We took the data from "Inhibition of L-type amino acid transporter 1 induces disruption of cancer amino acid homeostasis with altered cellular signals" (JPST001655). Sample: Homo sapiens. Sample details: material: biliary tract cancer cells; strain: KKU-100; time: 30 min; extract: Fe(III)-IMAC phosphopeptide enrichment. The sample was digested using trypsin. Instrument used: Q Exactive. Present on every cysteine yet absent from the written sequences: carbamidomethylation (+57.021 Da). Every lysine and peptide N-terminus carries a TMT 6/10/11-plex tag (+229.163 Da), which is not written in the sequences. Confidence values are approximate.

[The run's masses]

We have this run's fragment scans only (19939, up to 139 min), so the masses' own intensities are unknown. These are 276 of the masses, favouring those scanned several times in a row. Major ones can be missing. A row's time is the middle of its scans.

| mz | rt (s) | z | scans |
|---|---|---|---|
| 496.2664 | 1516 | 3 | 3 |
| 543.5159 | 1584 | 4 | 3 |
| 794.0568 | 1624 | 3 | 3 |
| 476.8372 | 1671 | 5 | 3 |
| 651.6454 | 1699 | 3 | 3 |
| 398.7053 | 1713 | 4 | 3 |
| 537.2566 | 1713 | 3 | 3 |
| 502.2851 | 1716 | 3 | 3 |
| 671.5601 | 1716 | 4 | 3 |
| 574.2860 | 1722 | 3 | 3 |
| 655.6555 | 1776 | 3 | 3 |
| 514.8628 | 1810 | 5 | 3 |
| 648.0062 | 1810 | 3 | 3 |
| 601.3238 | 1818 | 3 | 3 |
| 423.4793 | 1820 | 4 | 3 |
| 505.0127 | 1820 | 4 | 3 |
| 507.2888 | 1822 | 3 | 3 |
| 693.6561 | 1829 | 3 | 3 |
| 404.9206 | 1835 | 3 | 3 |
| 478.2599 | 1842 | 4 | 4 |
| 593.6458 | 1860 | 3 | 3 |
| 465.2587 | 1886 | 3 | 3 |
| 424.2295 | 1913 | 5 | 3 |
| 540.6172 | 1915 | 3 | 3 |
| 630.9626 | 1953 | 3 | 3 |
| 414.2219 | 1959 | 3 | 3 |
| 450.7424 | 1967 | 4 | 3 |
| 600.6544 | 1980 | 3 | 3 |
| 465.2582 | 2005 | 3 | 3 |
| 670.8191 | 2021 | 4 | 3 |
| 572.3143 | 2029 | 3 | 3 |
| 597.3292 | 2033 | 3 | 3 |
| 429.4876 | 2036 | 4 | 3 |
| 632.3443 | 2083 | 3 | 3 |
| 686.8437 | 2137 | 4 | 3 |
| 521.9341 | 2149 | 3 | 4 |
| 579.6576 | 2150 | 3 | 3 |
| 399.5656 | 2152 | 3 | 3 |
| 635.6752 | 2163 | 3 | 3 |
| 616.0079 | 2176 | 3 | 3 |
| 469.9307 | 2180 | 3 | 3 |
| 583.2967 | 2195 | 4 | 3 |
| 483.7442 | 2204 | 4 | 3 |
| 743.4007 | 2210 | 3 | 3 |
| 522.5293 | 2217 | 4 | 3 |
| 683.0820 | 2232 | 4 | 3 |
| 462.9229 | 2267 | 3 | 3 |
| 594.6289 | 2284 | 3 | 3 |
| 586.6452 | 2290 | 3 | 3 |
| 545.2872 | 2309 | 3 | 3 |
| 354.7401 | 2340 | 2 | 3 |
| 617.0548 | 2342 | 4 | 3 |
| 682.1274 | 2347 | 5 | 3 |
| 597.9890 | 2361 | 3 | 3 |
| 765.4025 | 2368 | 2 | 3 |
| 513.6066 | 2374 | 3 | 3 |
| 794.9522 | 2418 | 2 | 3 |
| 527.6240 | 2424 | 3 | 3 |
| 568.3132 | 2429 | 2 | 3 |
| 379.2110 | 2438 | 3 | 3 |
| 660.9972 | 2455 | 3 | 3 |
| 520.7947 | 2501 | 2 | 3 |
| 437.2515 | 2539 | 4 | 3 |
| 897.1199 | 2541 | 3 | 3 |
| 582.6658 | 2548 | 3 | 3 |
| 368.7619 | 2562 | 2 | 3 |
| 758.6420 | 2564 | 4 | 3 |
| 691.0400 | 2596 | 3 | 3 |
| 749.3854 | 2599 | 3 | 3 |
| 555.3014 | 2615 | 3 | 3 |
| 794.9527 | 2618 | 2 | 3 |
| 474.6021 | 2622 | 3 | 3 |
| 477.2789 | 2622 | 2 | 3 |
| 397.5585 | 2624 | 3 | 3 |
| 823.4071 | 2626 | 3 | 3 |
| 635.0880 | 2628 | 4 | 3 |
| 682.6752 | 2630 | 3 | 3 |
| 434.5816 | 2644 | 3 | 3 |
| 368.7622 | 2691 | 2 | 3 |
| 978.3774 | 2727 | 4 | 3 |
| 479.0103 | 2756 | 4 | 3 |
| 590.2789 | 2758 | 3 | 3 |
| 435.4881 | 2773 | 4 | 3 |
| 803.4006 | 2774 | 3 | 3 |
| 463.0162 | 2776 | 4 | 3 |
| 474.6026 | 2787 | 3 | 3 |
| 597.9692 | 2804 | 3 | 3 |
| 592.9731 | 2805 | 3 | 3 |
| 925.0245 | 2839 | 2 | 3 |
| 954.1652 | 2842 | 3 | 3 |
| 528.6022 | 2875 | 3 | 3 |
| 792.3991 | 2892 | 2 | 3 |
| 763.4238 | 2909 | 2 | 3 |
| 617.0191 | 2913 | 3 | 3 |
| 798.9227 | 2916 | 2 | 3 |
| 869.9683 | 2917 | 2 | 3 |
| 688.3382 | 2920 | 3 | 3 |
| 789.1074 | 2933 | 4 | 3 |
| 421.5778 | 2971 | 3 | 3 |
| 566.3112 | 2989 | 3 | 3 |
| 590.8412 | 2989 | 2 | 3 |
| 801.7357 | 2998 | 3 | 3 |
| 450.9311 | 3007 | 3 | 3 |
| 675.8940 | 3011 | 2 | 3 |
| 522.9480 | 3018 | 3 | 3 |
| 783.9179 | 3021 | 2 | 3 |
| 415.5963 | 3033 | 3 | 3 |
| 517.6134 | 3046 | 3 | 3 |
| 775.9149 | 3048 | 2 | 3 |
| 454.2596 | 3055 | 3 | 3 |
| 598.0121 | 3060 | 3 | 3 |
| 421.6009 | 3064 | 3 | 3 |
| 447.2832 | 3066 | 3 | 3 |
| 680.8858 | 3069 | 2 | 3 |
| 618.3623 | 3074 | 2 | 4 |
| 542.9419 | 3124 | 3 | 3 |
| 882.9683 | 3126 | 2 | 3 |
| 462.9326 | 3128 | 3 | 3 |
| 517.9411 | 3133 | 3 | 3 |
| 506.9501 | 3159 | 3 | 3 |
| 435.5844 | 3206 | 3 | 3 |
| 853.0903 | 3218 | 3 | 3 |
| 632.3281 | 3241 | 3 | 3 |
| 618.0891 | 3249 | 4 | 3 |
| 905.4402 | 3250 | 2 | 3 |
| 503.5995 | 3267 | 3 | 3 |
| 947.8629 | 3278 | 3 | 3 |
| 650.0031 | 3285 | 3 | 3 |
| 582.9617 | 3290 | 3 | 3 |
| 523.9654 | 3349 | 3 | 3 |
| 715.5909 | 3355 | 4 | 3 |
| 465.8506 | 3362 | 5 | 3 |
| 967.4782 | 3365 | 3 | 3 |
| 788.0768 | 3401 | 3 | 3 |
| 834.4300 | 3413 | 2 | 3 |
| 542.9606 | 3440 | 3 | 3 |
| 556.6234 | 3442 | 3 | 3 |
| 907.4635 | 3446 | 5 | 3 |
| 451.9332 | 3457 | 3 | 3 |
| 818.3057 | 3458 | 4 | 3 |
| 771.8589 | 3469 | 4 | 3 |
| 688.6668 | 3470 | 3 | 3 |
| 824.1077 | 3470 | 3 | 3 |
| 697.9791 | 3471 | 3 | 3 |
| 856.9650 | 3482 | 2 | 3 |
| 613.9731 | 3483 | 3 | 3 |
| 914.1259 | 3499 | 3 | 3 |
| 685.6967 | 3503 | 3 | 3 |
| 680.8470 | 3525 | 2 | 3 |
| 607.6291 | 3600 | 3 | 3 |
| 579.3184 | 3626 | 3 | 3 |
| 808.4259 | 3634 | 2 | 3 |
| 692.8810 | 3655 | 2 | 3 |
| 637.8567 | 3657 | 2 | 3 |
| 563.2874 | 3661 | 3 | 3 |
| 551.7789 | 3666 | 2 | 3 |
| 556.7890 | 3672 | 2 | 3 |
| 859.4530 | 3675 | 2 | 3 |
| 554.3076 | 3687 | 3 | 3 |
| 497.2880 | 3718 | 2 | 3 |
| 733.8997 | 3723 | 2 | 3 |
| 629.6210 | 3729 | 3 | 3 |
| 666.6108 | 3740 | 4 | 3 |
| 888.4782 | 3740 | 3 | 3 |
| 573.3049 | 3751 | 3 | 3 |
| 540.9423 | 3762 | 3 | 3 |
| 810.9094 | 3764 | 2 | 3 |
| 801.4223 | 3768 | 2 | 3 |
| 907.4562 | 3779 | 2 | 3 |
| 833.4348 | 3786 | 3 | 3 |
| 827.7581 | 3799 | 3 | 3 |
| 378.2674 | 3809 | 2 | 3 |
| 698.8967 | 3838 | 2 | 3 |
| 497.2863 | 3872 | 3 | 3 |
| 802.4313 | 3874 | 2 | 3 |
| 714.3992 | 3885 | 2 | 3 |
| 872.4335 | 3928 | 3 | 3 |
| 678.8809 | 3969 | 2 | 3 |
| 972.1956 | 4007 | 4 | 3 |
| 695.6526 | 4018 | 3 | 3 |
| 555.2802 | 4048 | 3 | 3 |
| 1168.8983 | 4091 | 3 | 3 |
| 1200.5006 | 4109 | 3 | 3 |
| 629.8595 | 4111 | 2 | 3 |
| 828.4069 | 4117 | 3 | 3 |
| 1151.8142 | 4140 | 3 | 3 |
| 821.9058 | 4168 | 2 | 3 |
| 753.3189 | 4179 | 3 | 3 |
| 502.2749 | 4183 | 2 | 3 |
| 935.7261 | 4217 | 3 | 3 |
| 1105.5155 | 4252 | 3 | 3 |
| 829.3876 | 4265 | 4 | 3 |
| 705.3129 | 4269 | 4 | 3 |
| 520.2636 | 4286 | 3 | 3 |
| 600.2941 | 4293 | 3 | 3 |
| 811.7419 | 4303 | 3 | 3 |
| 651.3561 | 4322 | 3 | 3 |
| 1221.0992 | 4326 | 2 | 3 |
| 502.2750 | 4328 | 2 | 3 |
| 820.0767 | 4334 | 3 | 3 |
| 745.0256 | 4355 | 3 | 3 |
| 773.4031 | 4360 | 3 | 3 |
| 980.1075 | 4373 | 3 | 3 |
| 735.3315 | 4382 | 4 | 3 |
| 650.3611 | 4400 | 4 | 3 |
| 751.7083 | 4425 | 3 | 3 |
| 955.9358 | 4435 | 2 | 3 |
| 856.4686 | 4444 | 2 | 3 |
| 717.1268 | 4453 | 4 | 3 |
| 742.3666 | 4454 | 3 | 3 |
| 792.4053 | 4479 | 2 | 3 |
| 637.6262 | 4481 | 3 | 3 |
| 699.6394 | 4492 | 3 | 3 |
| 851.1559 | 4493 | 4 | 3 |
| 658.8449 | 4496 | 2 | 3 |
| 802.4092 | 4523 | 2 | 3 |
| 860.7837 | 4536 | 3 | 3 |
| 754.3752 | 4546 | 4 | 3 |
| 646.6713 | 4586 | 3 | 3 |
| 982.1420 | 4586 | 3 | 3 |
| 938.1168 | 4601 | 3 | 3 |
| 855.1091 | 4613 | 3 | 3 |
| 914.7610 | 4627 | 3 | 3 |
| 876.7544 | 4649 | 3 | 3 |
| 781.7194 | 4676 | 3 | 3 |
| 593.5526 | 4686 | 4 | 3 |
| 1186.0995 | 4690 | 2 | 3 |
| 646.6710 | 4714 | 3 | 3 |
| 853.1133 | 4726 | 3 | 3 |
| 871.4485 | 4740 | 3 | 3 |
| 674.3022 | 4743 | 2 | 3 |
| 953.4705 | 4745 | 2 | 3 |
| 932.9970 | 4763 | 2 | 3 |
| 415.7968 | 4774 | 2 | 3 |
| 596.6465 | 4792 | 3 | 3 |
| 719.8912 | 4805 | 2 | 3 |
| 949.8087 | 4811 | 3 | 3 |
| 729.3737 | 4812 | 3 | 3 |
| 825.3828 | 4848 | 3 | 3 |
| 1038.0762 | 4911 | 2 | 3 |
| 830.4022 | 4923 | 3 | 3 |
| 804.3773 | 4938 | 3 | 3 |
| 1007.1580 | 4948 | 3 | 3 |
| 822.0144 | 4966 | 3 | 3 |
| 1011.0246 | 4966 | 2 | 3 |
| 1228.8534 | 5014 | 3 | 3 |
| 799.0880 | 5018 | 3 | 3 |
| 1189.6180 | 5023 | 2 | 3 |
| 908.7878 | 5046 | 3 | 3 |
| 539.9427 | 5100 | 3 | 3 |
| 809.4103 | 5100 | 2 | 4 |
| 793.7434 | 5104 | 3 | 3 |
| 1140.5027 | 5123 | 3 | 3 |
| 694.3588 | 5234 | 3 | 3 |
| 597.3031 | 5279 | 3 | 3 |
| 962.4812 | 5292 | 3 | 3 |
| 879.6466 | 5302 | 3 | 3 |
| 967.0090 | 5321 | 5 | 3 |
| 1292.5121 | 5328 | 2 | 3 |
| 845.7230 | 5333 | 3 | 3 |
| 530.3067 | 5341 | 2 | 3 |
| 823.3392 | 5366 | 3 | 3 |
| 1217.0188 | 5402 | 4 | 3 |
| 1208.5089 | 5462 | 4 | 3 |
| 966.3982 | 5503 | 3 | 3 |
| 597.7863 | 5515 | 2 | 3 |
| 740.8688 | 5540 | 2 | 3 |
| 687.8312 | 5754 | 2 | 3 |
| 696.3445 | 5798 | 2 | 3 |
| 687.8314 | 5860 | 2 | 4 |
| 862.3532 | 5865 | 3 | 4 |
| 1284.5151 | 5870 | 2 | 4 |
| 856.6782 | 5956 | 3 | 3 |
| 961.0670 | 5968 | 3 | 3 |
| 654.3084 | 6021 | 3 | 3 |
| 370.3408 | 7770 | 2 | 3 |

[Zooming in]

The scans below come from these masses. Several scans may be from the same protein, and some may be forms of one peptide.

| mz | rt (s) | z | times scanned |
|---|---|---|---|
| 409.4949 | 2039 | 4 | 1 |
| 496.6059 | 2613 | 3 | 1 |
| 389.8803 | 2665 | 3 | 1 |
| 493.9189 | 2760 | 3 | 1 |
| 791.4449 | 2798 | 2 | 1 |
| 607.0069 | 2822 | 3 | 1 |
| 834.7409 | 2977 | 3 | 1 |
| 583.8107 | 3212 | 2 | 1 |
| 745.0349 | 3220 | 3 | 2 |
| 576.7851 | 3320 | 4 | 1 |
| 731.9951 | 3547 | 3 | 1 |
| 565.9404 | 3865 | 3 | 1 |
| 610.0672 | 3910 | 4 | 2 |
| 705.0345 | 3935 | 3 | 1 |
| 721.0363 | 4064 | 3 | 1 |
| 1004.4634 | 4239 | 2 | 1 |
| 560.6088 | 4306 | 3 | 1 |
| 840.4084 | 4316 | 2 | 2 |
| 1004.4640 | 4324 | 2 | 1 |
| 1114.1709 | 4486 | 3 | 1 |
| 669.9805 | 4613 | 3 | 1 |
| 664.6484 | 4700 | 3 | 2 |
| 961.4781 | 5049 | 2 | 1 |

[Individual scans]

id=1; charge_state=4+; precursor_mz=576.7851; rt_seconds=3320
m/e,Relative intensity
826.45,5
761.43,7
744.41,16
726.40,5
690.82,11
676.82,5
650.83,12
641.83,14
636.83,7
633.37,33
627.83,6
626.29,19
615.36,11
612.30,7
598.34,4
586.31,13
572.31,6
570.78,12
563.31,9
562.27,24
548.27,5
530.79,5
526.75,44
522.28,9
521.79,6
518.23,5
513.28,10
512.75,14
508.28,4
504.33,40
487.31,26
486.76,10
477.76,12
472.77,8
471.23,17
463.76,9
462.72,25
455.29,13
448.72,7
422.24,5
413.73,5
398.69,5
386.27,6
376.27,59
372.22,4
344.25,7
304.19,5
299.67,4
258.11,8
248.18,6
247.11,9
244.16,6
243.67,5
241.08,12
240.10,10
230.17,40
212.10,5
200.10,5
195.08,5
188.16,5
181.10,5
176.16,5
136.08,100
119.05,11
Ions assigned: y1+ +K at 376.27, y2+ +Q at 504.33, y3+ +E at 633.37, y4+ +Q at 761.43, b1+ +R at 386.27, b4++ +S[+79.9663]WG at 398.69, b5++ +Q at 462.72, b6++ +Q at 526.75, b7++ +A at 562.27, b8++ +Q at 626.29, b9++ +E at 690.82, y2-NH3+ at 487.31, y2-NH3++ at 244.16, y3-H2O+ at 615.36, y4-NH3+ at 744.41, y4-H2O++ at 372.22, b2-H3PO4+ at 455.29, b5-H3PO4+ at 826.45, b5-H3PO4++ at 413.73, b6-H3PO4++ at 477.76, b6-NH3++ at 518.23, b7-H3PO4++ at 513.28, b9-H3PO4++ at 641.83, int(QA) at 200.10, int(QE-H2O) at 240.10, int(QE) at 258.11, Y immonium at 136.08, tag ion at 230.17
Sequences that fit:
  RS[+79.9663]WGQQAQEYQEQK | 0.99
From: F-actin-uncapping protein LRRC16A (CARMIL1, Q5VZK9)

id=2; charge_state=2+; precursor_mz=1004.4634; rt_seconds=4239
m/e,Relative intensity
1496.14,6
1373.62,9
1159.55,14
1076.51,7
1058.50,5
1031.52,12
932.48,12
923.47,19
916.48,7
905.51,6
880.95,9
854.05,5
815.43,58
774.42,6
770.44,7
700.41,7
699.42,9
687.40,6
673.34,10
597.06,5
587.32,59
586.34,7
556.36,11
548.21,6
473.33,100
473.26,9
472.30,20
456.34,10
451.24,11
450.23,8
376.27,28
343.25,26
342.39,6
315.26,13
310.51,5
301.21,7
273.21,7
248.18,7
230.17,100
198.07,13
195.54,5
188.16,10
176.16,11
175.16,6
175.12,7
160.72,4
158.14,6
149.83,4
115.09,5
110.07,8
Ions assigned: y1+ +K at 376.27, y2+ +P at 473.33, b1+ +L at 343.25, b2+ +E at 472.30, b3+ +D at 587.32, b4+ +L at 700.41, b5+ +D at 815.43, b6+ +T at 916.48, b7+ +C at 1076.51, y3-H3PO4+ at 556.36, y4-H3PO4+ at 687.40, b7-H2O+ at 1058.50, b8-CH4SO+ at 1159.55, a1+ at 315.26, tag ion at 230.17
Sequences that fit:
  LEDLDTCM[+15.9949]MT[+79.9663]PK | 0.95
  LEDLDTCMM[+15.9949]T[+79.9663]PK | 0.05
The peaks do not settle the modification site.
From: F-actin-uncapping protein LRRC16A (CARMIL1, Q5VZK9)

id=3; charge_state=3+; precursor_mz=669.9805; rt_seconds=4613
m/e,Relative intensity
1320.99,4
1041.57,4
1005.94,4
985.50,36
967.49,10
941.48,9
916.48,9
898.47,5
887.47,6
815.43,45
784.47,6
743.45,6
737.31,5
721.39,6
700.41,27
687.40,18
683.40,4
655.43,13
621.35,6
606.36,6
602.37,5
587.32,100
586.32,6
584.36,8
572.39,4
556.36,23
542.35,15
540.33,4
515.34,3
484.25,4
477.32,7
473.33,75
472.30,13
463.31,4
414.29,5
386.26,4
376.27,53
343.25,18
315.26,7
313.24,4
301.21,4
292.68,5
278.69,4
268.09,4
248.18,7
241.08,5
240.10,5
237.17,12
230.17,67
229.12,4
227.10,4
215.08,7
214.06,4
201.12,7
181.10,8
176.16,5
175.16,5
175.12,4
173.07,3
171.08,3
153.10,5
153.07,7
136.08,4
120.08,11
Same neutral mass as scan 2, at another charge, but 6 min later. The peaks in common include scan 2's b1+, b2+, b3+, b4+, b5+, b6+, y1+ and y2+.
Ions assigned: y1+ +K at 376.27, y2+ +P at 473.33, y2++ at 237.17, b1+ +L at 343.25, b2+ +E at 472.30, b3+ +D at 587.32, b4+ +L at 700.41, b5+ +D at 815.43, b6+ +T at 916.48, y3-H3PO4+ at 556.36, y3-H3PO4++ at 278.69, y4-H3PO4+ at 687.40, b6-H2O+ at 898.47, a1+ at 315.26, int(DL-CO) at 201.12, int(DL) at 229.12, tag ion at 230.17
Sequences that fit:
  LEDLDTCM[+15.9949]MT[+79.9663]PK | 0.98
From: F-actin-uncapping protein LRRC16A (CARMIL1, Q5VZK9)

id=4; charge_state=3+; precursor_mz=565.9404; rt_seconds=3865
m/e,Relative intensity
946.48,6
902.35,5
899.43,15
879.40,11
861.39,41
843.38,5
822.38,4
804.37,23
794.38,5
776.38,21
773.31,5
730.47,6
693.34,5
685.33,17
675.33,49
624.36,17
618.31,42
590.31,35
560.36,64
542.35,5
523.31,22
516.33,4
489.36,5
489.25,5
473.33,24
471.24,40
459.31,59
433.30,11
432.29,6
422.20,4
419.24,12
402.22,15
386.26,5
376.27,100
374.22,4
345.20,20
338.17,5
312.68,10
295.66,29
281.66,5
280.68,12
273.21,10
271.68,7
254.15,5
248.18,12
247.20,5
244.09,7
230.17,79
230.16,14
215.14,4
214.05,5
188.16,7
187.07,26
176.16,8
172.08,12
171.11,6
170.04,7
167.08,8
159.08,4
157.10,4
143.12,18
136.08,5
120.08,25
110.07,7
Ions assigned: y1+ +K at 376.27, y2+ +M[+15.9949] at 523.31, y3+ +T at 624.36, y3++ at 312.68, b1+ +D at 345.20, b2+ +G at 402.22, b5+ +S[+79.9663]FG at 773.31, b6+ +E at 902.35, y2-CH4SO+ at 459.31, y3-CH4SO+ at 560.36, y3-CH4SO++ at 280.68, y5-CH4SO+ at 730.47, b3-H3PO4+ at 471.24, b4-H3PO4+ at 618.31, b5-H3PO4+ at 675.33, b6-H3PO4+ at 804.37, b7-H3PO4+ at 861.39, a2+ at 374.22, int(GEG) at 244.09, F immonium at 120.08, tag ion at 230.17
Sequences that fit:
  DGS[+79.9663]FGEGLTM[+15.9949]K | 0.99
From: Tetratricopeptide repeat protein 7A (TTC7A, Q9ULT0)

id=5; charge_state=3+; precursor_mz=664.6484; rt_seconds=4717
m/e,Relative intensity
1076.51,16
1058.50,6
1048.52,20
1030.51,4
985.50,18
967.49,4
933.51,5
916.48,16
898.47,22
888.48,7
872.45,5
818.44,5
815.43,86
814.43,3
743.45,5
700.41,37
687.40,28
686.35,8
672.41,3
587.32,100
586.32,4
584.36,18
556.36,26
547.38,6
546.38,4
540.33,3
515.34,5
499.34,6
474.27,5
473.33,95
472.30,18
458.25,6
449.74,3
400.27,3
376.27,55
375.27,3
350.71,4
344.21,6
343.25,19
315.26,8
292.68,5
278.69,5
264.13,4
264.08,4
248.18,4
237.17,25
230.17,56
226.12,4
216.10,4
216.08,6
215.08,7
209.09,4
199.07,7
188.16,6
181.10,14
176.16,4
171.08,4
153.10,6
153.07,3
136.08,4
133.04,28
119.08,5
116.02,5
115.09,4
Relative to scan 2, the neutral mass is about 15.99 Da lighter. Recurring here: that scan's b2+, b3+, b4+, b5+, b6+, b7+, y1+ and y2+.
Ions assigned: y1+ +K at 376.27, y2+ +P at 473.33, y2++ at 237.17, b1+ +L at 343.25, b2+ +E at 472.30, b3+ +D at 587.32, b4+ +L at 700.41, b5+ +D at 815.43, b6+ +T at 916.48, b7+ +C at 1076.51, y3-H3PO4+ at 556.36, y3-H3PO4++ at 278.69, y4-H3PO4+ at 687.40, y4-H3PO4++ at 344.21, y5-H3PO4+ at 818.44, b6-H2O+ at 898.47, b7-H2O+ at 1058.50, a1+ at 315.26, a4+ at 672.41, a6+ at 888.48, a7+ at 1048.52, C(cam) immonium at 133.04, tag ion at 230.17
Sequences that fit:
  LEDLDTCMMT[+79.9663]PK | 0.99
From: F-actin-uncapping protein LRRC16A (CARMIL1, Q5VZK9)

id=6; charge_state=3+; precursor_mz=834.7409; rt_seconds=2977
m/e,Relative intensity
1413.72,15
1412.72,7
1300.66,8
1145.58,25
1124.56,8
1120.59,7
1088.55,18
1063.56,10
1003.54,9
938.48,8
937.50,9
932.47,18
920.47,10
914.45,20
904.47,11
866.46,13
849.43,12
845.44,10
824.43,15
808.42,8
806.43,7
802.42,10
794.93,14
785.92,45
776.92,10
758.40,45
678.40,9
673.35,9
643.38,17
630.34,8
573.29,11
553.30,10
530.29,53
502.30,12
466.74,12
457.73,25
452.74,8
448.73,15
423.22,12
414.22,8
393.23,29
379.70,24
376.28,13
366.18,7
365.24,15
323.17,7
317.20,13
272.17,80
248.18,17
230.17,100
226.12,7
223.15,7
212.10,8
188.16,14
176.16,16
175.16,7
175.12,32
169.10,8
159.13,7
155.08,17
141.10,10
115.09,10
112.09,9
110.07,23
Ions assigned: y1+ +R at 175.12, y2+ +P at 272.17, b1+ +Y at 393.23, b2+ +H at 530.29, b3+ +L at 643.38, b4+ +D at 758.40, b4++ at 379.70, b5+ +S at 845.44, b5++ at 423.22, b6+ +S at 932.47, b6++ at 466.74, b8+ +VG at 1088.55, b9+ +G at 1145.58, b9++ at 573.29, y9-H3PO4+ at 866.46, y12-H3PO4++ at 553.30, y14-H3PO4++ at 630.34, b5-H2O++ at 414.22, b6-H2O+ at 914.45, b6-H2O++ at 457.73, a1+ at 365.24, a2+ at 502.30, a6+ at 904.47, int(PA-CO) at 141.10, int(GP) at 155.08, int(PA) at 169.10, int(GGP) at 212.10, int(GPA) at 226.12, int(PGPA) at 323.17, int(HLD) at 366.18, H immonium at 110.07, R-NH3 immonium at 112.09, tag ion at 230.17
Sequences that fit:
  YHLDSSVGGPGPAAGPGGTRS[+79.9663]PR | 0.95
From: Rho GTPase-activating protein SYDE1 (SYDE1, Q6ZW31)

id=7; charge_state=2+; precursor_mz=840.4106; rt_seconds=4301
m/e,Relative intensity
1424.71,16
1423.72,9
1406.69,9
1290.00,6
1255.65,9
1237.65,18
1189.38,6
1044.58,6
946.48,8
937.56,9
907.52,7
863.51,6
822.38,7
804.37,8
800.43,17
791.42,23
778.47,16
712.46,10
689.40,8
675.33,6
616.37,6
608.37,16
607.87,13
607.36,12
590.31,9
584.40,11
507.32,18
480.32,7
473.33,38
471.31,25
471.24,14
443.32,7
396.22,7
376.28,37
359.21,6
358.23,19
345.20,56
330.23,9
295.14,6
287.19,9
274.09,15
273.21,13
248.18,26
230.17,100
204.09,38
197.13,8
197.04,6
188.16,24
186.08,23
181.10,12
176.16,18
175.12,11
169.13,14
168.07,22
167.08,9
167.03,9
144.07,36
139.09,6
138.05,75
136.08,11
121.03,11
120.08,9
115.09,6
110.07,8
Relative to scan 4, the neutral mass is about 15.99 Da lighter. Shared peaks include scan 4's b1+ and y1+. Moved by the same mass: scan 4's y2+ to 507.32, y3+ to 608.37.
Ions assigned: y1+ +K at 376.28, y2+ +M at 507.32, y3+ +T at 608.37, y5+ +GL at 778.47, y6+ +E at 907.52, b1+ +D at 345.20, y10-H3PO4+ at 1237.65, b3-H3PO4+ at 471.24, b5-H3PO4+ at 675.33, b6-H3PO4+ at 804.37, prec-H3PO4++ at 791.42, F immonium at 120.08, tag ion at 230.17
Sequences that fit:
  DGS[+79.9663]FGEGLTMK | 0.99
From: Tetratricopeptide repeat protein 7A (TTC7A, Q9ULT0)

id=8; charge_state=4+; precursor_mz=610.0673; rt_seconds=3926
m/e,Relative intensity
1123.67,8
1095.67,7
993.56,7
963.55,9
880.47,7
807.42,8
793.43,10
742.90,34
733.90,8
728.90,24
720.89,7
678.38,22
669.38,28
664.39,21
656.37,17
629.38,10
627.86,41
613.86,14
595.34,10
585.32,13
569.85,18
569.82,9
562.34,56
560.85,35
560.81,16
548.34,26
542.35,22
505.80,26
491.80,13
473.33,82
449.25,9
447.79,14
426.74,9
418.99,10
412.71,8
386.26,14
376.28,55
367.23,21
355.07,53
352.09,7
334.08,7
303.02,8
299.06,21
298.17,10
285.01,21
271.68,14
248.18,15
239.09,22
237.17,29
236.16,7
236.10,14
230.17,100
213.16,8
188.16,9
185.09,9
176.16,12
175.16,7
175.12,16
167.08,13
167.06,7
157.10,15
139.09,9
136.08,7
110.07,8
Ions assigned: y1+ +K at 376.28, y2+ +P at 473.33, y2++ at 237.17, y5++ +PSS[+79.9663] at 412.71, b6++ at 449.25, b7++ +I at 505.80, b8+ +L at 1123.67, b8++ at 562.34, b9++ +M at 627.86, b10++ +T at 678.38, b11++ +E at 742.90, b12++ +E at 807.42, y3-H3PO4+ at 542.35, y3-H3PO4++ at 271.68, y4-H3PO4+ at 629.38, b3-NH3+ at 585.32, b6-NH3+ at 880.47, b7-NH3+ at 993.56, b10-H2O++ at 669.38, b11-H2O++ at 733.90, a8+ at 1095.67, int(PS-CO) at 157.10, int(PS-H2O) at 167.08, int(PS) at 185.09, int(PSS[+79.9663]-H2O) at 334.08, int(PSS[+79.9663]) at 352.09, tag ion at 230.17
Sequences that fit:
  SERPPTILMTEEPSS[+79.9663]PK | 0.98
From: F-actin-uncapping protein LRRC16A (CARMIL1, Q5VZK9)

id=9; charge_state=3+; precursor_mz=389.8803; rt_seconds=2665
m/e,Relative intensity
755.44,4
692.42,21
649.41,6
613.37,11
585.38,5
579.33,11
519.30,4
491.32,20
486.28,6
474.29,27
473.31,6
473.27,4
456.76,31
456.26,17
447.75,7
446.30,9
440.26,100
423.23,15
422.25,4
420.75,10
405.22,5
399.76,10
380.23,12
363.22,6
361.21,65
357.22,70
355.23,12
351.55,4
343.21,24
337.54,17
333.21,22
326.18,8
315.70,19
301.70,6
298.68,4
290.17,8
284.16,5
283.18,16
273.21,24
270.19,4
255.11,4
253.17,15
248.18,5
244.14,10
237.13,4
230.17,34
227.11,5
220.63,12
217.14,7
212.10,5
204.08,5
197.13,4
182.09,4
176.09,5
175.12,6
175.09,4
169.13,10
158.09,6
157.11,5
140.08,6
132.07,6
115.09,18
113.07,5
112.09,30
Ions assigned: y1+ +R at 175.12, b1+ +M at 361.21, b2+ +L at 474.29, b3++ +R at 315.70, y1-H2O+ at 157.11, y1-NH3+ at 158.09, y2-H3PO4+ at 244.14, y3-H3PO4+ at 343.21, y4-H3PO4+ at 440.26, y4-H3PO4++ at 220.63, y5-H3PO4++ at 298.68, b3-NH3+ at 613.37, b4-H2O++ at 355.23, a1+ at 333.21, a2+ at 446.30, prec-H3PO4+++ at 357.22, int(PV-CO) at 169.13, int(PV) at 197.13, int(LR) at 270.19, R-NH3 immonium at 112.09, tag ion at 230.17
Sequences that fit:
  MLRPVS[+79.9663]R | 0.99
From: F-actin-uncapping protein LRRC16A (CARMIL1, Q5VZK9)

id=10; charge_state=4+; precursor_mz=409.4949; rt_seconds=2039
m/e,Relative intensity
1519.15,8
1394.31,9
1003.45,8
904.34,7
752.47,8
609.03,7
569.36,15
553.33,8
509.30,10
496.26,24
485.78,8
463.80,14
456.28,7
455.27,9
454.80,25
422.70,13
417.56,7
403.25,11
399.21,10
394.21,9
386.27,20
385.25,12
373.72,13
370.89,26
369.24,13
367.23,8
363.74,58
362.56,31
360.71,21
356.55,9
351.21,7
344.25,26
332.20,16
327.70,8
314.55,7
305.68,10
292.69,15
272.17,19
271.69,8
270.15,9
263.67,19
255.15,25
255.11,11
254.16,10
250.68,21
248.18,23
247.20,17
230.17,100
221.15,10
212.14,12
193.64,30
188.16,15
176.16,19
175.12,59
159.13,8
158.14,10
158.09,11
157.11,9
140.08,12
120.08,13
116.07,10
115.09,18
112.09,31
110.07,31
Ions assigned: y1+ +R at 175.12, y2+ +P at 272.17, y4++ +PK at 363.74, b1+ +R at 386.27, b1++ at 193.64, b2++ +R at 271.69, b7+++ at 455.27, y1-H2O+ at 157.11, y1-NH3+ at 158.09, y2-H2O+ at 254.16, y2-NH3+ at 255.15, y6-H3PO4++ at 454.80, R-NH3 immonium at 112.09, tag ion at 230.17
Sequences that fit:
  RRSLS[+79.9663]PKPR | 0.80
  RRS[+79.9663]LSPKPR | 0.15
The peaks do not settle the modification site.
From: Serine/threonine-protein kinase PRP4 homolog (PRP4K, Q13523)

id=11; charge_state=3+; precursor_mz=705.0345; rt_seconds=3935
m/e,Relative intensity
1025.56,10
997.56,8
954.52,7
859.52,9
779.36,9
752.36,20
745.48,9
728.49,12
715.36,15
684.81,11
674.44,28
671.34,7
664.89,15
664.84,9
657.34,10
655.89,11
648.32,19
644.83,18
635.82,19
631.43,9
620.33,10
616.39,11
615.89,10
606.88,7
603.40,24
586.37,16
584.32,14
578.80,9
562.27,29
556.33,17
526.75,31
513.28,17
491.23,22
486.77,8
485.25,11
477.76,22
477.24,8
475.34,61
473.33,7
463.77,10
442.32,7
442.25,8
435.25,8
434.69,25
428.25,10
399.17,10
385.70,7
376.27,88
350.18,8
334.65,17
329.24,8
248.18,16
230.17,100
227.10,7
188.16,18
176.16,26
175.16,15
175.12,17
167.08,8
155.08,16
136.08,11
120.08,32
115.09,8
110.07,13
Ions assigned: y1+ +K at 376.27, y2+ +V at 475.34, b1+ +V at 329.24, b8++ at 635.82, Y immonium at 136.08, tag ion at 230.17
Sequences that fit:
  VVGLY[+79.9663]RLCGS[+79.9663]AAVK picked at isotope +2 | 0.45
From: Rho GTPase-activating protein SYDE1 (SYDE1, Q6ZW31) (or a close relative), if the peptide is right

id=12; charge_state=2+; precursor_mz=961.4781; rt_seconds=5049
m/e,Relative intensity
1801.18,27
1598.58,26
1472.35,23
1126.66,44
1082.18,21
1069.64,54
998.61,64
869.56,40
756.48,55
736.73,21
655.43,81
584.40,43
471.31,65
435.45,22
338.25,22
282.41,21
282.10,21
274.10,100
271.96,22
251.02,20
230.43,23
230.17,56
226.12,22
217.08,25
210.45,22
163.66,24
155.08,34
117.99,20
Ions assigned: b2+ +LQ at 471.31, b3+ +L at 584.40, b4+ +A at 655.43, b5+ +T at 756.48, b6+ +L at 869.56, b7+ +E at 998.61, b8+ +A at 1069.64, b9+ +G at 1126.66, y2-H3PO4+ at 217.08, y3-H3PO4+ at 274.10, int(GP) at 155.08, int(AGP) at 226.12, tag ion at 230.17
Sequences that fit:
  LQLATLEAGPGAAGAGS[+79.9663]E | 0.99
From: Transmembrane protein 238 (TMEM238, C9JI98)

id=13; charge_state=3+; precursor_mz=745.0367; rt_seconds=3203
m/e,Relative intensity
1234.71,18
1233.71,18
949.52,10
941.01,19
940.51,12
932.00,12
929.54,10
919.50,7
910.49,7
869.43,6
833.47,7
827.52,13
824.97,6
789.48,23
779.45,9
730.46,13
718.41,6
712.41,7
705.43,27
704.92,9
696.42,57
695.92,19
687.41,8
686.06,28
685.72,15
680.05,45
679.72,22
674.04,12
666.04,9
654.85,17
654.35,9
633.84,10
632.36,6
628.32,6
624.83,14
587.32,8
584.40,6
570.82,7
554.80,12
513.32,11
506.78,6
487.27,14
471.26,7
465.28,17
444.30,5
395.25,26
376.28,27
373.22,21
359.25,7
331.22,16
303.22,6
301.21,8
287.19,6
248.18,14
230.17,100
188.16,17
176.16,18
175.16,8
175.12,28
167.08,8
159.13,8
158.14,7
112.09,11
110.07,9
Ions assigned: y1+ +R at 175.12, y3+ +PT at 373.22, b3+ +SKD at 789.48, b3++ at 395.25, y5-H3PO4+ at 628.32, y9-H3PO4++ at 554.80, b5-H3PO4+ at 929.54, b5-H3PO4++ at 465.28, b9-H3PO4++ at 705.43, R-NH3 immonium at 112.09, tag ion at 230.17
Sequences that fit:
  SKDAS[+79.9663]PINRWS[+79.9663]PTR | 0.90
From: Serine/threonine-protein kinase PRP4 homolog (PRP4K, Q13523)

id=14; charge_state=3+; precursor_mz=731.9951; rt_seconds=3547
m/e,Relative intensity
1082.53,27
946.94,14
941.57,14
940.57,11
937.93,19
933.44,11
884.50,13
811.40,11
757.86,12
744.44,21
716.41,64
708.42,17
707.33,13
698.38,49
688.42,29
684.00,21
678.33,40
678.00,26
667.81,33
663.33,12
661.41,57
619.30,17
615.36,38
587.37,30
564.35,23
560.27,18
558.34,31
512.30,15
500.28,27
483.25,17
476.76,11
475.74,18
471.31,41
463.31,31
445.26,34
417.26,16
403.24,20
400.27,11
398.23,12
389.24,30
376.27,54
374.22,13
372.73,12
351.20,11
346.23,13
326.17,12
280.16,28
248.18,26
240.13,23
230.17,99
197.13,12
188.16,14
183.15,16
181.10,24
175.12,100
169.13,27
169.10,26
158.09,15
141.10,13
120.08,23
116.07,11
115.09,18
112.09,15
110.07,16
Ions assigned: none made
Sequences that fit: no peptide assigned

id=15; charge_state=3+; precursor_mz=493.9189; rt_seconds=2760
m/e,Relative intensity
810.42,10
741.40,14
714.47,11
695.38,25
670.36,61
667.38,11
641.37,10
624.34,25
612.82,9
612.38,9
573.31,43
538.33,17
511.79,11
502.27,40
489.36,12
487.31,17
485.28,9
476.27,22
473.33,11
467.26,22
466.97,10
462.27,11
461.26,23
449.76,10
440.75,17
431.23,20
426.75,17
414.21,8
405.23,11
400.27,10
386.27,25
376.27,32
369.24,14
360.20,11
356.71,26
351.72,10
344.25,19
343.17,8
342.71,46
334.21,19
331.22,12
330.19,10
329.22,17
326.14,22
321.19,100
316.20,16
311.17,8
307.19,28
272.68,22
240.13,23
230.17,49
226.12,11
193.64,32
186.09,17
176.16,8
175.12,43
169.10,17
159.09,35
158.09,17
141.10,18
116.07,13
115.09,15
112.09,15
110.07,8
Ions assigned: y1+ +R at 175.12, y3+ +GQ at 360.20, y4+ +A at 431.23, y5+ +A at 502.27, y6+ +A at 573.31, y7+ +P at 670.36, y8+ +A at 741.40, b1+ +R at 386.27, b1++ at 193.64, y1-NH3+ at 158.09, y3-NH3+ at 343.17, y4-NH3+ at 414.21, y9-H3PO4+ at 810.42, b3-H3PO4+ at 641.37, b3-H3PO4++ at 321.19, b4-H3PO4++ at 356.71, b5-H3PO4++ at 405.23, b6-H3PO4++ at 440.75, b7-H3PO4++ at 476.27, b8-H3PO4++ at 511.79, prec-H3PO4+++ at 461.26, int(AP-CO) at 141.10, int(AP) at 169.10, int(GQ) at 186.09, int(APA) at 240.13, int(APAA) at 311.17, R-NH3 immonium at 112.09, W immonium at 159.09, tag ion at 230.17
Sequences that fit:
  RWS[+79.9663]APAAAGQR | 0.99
From: Transmembrane protein 238 (TMEM238, C9JI98)

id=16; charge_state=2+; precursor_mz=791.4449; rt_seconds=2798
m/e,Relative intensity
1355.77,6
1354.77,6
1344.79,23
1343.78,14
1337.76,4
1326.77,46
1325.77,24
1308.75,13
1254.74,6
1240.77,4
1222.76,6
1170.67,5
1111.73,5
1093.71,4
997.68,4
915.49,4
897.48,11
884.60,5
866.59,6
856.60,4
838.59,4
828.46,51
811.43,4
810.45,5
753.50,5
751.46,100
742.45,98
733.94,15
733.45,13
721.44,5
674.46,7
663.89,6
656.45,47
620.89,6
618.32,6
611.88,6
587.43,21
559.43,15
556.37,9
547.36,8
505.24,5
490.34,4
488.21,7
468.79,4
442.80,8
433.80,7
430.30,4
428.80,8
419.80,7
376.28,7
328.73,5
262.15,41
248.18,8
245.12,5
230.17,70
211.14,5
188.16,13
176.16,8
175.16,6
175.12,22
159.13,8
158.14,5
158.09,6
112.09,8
Ions assigned: y1+ +R at 175.12, y2+ +S at 262.15, y4+ +NE at 505.24, y5+ +I at 618.32, y7+ +PI at 828.46, b1+ +K at 587.43, y1-NH3+ at 158.09, y2-NH3+ at 245.12, y4-NH3+ at 488.21, y7-H2O+ at 810.45, y7-NH3+ at 811.43, y8-H3PO4+ at 897.48, b2-H3PO4+ at 656.45, b3-H3PO4+ at 753.50, b4-H3PO4+ at 866.59, b4-H3PO4++ at 433.80, b5-H3PO4++ at 490.34, b6-H3PO4+ at 1093.71, b6-H3PO4++ at 547.36, b7-H3PO4+ at 1222.76, b7-H3PO4++ at 611.88, a1+ at 559.43, prec-H3PO4++ at 742.45, int(PI) at 211.14, R-NH3 immonium at 112.09, tag ion at 230.17
Sequences that fit:
  KS[+79.9663]PIINESR | 0.99
From: Serine/threonine-protein kinase PRP4 homolog (PRP4K, Q13523)

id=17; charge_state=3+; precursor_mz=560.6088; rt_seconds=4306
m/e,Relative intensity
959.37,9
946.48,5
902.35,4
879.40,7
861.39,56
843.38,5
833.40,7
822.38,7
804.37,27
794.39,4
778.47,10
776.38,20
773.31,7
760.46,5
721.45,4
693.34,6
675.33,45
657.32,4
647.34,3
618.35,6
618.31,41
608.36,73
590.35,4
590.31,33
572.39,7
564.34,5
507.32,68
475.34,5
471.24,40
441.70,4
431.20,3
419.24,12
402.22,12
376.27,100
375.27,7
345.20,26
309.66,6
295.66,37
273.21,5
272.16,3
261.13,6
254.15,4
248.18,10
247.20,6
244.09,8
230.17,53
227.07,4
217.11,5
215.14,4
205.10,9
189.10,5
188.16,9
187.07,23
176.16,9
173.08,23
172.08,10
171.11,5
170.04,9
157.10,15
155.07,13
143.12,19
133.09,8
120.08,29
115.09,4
The same neutral mass as scan 7, at another charge and at about the same time. Recurring here: that scan's b1+, y1+, y2+, y3+ and y5+.
Ions assigned: y1+ +K at 376.27, y2+ +M at 507.32, y3+ +T at 608.36, y4+ +L at 721.45, y5+ +G at 778.47, b1+ +D at 345.20, b2+ +G at 402.22, b5+ +S[+79.9663]FG at 773.31, b6+ +E at 902.35, b7+ +G at 959.37, y3-H2O+ at 590.35, y5-H2O+ at 760.46, b3-H3PO4+ at 471.24, b4-H3PO4+ at 618.31, b5-H3PO4+ at 675.33, b6-H3PO4+ at 804.37, b7-H3PO4+ at 861.39, int(GL-CO) at 143.12, int(GL) at 171.11, int(GE) at 187.07, int(LT) at 215.14, int(GEG) at 244.09, int(GLT-H2O) at 254.15, int(GLT) at 272.16, F immonium at 120.08, tag ion at 230.17
Sequences that fit:
  DGS[+79.9663]FGEGLTMK | 0.99
From: Tetratricopeptide repeat protein 7A (TTC7A, Q9ULT0)

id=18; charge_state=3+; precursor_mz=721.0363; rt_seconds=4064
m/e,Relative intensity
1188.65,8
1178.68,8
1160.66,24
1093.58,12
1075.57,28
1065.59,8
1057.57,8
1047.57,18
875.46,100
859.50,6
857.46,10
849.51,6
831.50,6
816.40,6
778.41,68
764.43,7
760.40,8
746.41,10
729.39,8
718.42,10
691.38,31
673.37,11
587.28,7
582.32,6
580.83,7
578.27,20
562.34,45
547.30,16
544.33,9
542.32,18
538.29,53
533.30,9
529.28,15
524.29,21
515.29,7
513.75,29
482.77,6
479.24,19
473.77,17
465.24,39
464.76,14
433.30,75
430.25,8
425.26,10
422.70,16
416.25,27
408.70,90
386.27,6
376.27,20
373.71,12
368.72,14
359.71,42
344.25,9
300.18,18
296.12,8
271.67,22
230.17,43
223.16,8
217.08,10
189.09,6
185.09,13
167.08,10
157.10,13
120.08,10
Ions assigned: y1+ +K at 376.27, y2+ +G at 433.30, y3+ +E at 562.34, y4+ +E at 691.38, y5+ +S at 778.41, y6+ +P at 875.46, b1+ +R at 386.27, b5++ at 422.70, b6++ +I at 479.24, b8++ +SE at 587.28, y3-H2O+ at 544.33, y4-H2O+ at 673.37, y5-H2O+ at 760.40, y6-H2O+ at 857.46, b3-H3PO4+ at 542.32, b3-H3PO4++ at 271.67, b4-H3PO4++ at 300.18, b5-H3PO4+ at 746.41, b5-H3PO4++ at 373.71, b6-H3PO4+ at 859.50, b6-H3PO4++ at 430.25, b7-H3PO4++ at 473.77, b7-H2O++ at 513.75, b8-H3PO4+ at 1075.57, b8-H3PO4++ at 538.29, b8-H2O++ at 578.27, b9-H3PO4+ at 1188.65, int(PS-CO) at 157.10, int(PS-H2O) at 167.08, int(PS) at 185.09, int(SE-CO) at 189.09, int(SE) at 217.08, F immonium at 120.08, tag ion at 230.17
Sequences that fit:
  RSS[+79.9663]GFISELPSEEGK | 0.65
  RS[+79.9663]SGFISELPSEEGK | 0.30
The peaks do not settle the modification site.
From: F-actin-uncapping protein LRRC16A (CARMIL1, Q5VZK9)

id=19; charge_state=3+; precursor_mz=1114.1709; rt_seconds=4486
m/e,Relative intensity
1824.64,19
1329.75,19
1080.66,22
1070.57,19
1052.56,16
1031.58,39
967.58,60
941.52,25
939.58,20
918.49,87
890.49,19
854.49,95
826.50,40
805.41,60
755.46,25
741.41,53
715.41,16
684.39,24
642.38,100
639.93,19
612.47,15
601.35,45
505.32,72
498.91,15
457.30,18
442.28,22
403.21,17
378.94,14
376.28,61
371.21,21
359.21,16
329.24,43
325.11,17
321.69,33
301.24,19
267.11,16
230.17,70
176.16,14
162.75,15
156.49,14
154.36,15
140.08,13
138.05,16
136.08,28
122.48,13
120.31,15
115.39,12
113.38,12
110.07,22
Ions assigned: y1+ +K at 376.28, y2+ +E at 505.32, y3+ +H at 642.38, y3++ at 321.69, y4+ +I at 755.46, y6+ +GE at 941.52, y7+ +E at 1070.57, b1+ +V at 329.24, b2+ +Q at 457.30, b4+ +SG at 601.35, b6+ +M[+15.9949]G at 805.41, b7+ +L at 918.49, b8+ +I at 1031.58, b11+ +LQG at 1329.75, y7-H2O+ at 1052.56, b5-CH4SO+ at 684.39, b6-CH4SO+ at 741.41, b7-CH4SO+ at 854.49, b8-CH4SO+ at 967.58, b9-CH4SO+ at 1080.66, a1+ at 301.24, a7+ at 890.49, int(HE) at 267.11, H immonium at 110.07, Y immonium at 136.08, tag ion at 230.17
Sequences that fit:
  VQSGM[+15.9949]GLILQGYES[+79.9663]GS[+79.9663]EEEGEIHEK | 0.55
  VQSGM[+15.9949]GLILQGY[+79.9663]ES[+79.9663]GSEEEGEIHEK | 0.25
  VQSGM[+15.9949]GLILQGY[+79.9663]ESGS[+79.9663]EEEGEIHEK | 0.20
The peaks do not settle the modification site.
From: Serine/threonine-protein kinase PRP4 homolog (PRP4K, Q13523)

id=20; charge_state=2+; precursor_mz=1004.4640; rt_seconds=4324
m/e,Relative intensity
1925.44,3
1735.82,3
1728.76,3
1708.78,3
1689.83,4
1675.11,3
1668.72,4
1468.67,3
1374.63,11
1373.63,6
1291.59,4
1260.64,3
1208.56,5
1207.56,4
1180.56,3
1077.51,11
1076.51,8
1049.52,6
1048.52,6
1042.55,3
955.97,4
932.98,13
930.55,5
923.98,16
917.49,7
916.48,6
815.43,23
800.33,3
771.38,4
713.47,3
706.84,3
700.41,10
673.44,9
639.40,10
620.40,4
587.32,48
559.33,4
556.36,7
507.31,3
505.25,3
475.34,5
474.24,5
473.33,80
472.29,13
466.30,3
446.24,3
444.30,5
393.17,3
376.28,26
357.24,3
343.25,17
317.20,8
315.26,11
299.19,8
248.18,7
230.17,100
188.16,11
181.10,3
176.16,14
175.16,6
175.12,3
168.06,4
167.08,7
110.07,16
Same precursor as scan 2. A modification may sit on another residue here, which would move the fragments between the two sites. Recurring here: that scan's b2+, b3+, b4+, b5+, b6+, b7+, y1+ and y2+.
Ions assigned: y1+ +K at 376.28, y2+ +P at 473.33, b1+ +L at 343.25, b2+ +E at 472.29, b3+ +D at 587.32, b4+ +L at 700.41, b5+ +D at 815.43, b6+ +T at 916.48, b7+ +C at 1076.51, b8+ +M at 1207.56, y3-H3PO4+ at 556.36, a1+ at 315.26, a2+ at 444.30, a3+ at 559.33, a7+ at 1048.52, tag ion at 230.17, b6+ isotope at 917.49, a7+ isotope at 1049.52, b8+ isotope at 1208.56
Sequences that fit:
  LEDLDTCMM[+15.9949]T[+79.9663]PK | 0.90
  LEDLDTCM[+15.9949]MT[+79.9663]PK | 0.05
The peaks do not settle the modification site.
From: F-actin-uncapping protein LRRC16A (CARMIL1, Q5VZK9)

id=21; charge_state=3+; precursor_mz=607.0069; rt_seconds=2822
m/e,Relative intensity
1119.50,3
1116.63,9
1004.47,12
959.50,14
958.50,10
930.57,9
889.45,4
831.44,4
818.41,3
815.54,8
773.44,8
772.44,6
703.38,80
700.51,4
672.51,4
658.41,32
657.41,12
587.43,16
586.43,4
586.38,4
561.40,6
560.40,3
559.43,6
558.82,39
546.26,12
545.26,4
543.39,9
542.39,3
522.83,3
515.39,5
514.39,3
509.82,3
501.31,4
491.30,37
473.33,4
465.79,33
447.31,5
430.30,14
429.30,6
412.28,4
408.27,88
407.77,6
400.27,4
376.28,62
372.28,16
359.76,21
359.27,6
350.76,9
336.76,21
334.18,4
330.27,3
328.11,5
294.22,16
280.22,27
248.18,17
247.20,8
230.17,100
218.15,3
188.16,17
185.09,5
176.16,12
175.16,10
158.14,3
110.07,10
Ions assigned: y1+ +K at 376.28, y2+ +D at 491.30, y4+ +PD at 703.38, y5+ +D at 818.41, y6+ +A at 889.45, y7+ +D at 1004.47, y8+ +N[+0.9840] at 1119.50, b1+ +K at 587.43, b1++ at 294.22, b2+ +L at 700.51, b2++ at 350.76, b3+ +N[+0.9840] at 815.54, b3++ at 408.27, b4+ +D at 930.57, b4++ at 465.79, b5++ +A at 501.31, b6+ +D at 1116.63, b6++ at 558.82, a1+ at 559.43, a2+ at 672.51, int(DPD) at 328.11, tag ion at 230.17
Sequences that fit:
  KLN[+0.9840]DADPDDK | 0.99
From: Serine/threonine-protein kinase PRP4 homolog (PRP4K, Q13523)

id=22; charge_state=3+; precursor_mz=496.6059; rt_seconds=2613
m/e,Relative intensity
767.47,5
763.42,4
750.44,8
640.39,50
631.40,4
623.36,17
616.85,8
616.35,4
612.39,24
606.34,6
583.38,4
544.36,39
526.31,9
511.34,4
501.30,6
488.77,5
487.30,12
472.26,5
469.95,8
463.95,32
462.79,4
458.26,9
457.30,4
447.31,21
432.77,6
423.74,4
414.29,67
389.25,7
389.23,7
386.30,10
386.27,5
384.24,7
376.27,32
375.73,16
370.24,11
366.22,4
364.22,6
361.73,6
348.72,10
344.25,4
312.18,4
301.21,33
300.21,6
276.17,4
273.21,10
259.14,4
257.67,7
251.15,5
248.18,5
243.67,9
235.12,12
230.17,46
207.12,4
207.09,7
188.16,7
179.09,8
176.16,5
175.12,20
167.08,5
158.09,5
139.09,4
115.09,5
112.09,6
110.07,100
Ions assigned: y1+ +R at 175.12, y2+ +T at 276.17, y3+ +I at 389.25, y4+ +H at 526.31, y5+ +P at 623.36, y5++ at 312.18, b1+ +R at 386.27, b2++ +Q at 257.67, y1-NH3+ at 158.09, y2-NH3+ at 259.14, y5-NH3+ at 606.34, y7-H3PO4+ at 763.42, b4-H3PO4++ at 348.72, b5-H3PO4+ at 767.47, b5-H3PO4++ at 384.24, b6-H3PO4++ at 432.77, b7-H3PO4++ at 501.30, prec-H3PO4+++ at 463.95, H immonium at 110.07, R-NH3 immonium at 112.09, tag ion at 230.17
Sequences that fit:
  RQLS[+79.9663]APHITR | 0.99
From: Protein FAM83G (FAM83G, A6ND36)

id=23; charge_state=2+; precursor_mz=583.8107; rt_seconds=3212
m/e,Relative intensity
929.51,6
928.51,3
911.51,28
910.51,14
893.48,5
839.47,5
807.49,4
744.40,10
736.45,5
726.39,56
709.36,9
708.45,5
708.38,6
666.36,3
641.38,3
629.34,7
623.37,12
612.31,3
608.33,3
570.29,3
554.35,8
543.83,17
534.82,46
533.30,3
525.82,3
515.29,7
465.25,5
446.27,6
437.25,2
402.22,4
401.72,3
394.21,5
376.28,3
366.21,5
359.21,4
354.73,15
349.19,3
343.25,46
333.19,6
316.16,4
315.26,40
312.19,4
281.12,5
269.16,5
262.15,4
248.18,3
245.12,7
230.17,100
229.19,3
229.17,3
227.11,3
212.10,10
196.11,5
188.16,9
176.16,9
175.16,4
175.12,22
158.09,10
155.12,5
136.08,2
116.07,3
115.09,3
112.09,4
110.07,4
Ions assigned: y1+ +R at 175.12, y2+ +S at 262.15, y3+ +A at 333.19, y4+ +I at 446.27, b1+ +L at 343.25, b3+ +PN at 554.35, y1-NH3+ at 158.09, y2-NH3+ at 245.12, y3-NH3+ at 316.16, y5-H3PO4+ at 515.29, y6-H3PO4+ at 629.34, y7-H3PO4+ at 726.39, b4-H3PO4+ at 623.37, b5-H3PO4+ at 736.45, b6-H3PO4+ at 807.49, a1+ at 315.26, prec-H3PO4++ at 534.82, int(PN) at 212.10, R-NH3 immonium at 112.09, tag ion at 230.17
Sequences that fit:
  LPNS[+79.9663]IASR | 0.99
From: Tetratricopeptide repeat protein 7A (TTC7A, Q9ULT0)

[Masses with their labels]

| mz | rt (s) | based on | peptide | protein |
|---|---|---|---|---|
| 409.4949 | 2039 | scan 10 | RRSLS[+79.9663]PKPR (site uncertain) | PRP4K |
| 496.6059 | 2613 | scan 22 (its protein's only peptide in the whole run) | RQLS[+79.9663]APHITR | FAM83G (rests on one peptide) |
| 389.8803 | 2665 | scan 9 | MLRPVS[+79.9663]R | CARMIL1 |
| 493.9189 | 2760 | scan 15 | RWS[+79.9663]APAAAGQR | TMEM238 |
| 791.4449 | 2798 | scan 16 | KS[+79.9663]PIINESR | PRP4K |
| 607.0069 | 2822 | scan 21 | KLN[+0.9840]DADPDDK | PRP4K |
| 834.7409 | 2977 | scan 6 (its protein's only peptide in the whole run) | YHLDSSVGGPGPAAGPGGTRS[+79.9663]PR | SYDE1 (rests on one peptide) |
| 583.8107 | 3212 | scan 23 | LPNS[+79.9663]IASR | TTC7A |
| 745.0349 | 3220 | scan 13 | SKDAS[+79.9663]PINRWS[+79.9663]PTR | PRP4K |
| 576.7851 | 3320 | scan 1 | RS[+79.9663]WGQQAQEYQEQK | CARMIL1 |
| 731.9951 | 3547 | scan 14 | unassigned | - |
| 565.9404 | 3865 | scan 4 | DGS[+79.9663]FGEGLTM[+15.9949]K | TTC7A |
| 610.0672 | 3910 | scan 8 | SERPPTILMTEEPSS[+79.9663]PK | CARMIL1 |
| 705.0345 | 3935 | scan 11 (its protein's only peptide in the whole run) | VVGLY[+79.9663]RLCGS[+79.9663]AAVK picked at isotope +2 (only a guess) | SYDE1 (or a close relative), if the peptide is right (rests on one peptide) |
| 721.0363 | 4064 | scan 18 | RSS[+79.9663]GFISELPSEEGK (site uncertain) | CARMIL1 |
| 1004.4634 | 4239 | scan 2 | LEDLDTCM[+15.9949]MT[+79.9663]PK (site uncertain) | CARMIL1 |
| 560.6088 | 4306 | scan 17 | DGS[+79.9663]FGEGLTMK | TTC7A |
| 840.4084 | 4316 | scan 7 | DGS[+79.9663]FGEGLTMK | TTC7A |
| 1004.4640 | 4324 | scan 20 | LEDLDTCMM[+15.9949]T[+79.9663]PK (site uncertain) | CARMIL1 |
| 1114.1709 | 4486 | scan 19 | VQSGM[+15.9949]GLILQGYES[+79.9663]GS[+79.9663]EEEGEIHEK (site uncertain) | PRP4K |
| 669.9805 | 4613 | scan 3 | LEDLDTCM[+15.9949]MT[+79.9663]PK | CARMIL1 |
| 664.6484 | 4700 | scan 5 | LEDLDTCMMT[+79.9663]PK | CARMIL1 |
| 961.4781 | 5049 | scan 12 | LQLATLEAGPGAAGAGS[+79.9663]E | TMEM238 |

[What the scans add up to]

- Scans 1, 2, 3, 5, 8, 9, 18 and 20: 5 peptides of F-actin-uncapping protein LRRC16A (CARMIL1, Q5VZK9). These scans cover residues 907-918, 928-934, 966-980, 1080-1096 and 1330-1343 of its 1371 residues.
- Scans 4, 7, 17 and 23: 2 peptides of Tetratricopeptide repeat protein 7A (TTC7A, Q9ULT0). These scans cover residues 179-186 and 645-655 of its 858 residues.
- Scans 10, 13, 16, 19 and 21: 5 peptides of Serine/threonine-protein kinase PRP4 homolog (PRP4K, Q13523). These scans cover residues 129-153, 276-284, 352-360, 427-440 and 738-747 of its 1007 residues.
- Scans 12 and 15: 2 peptides of Transmembrane protein 238 (TMEM238, C9JI98). These scans cover residues 122-132 and 159-176 of its 176 residues.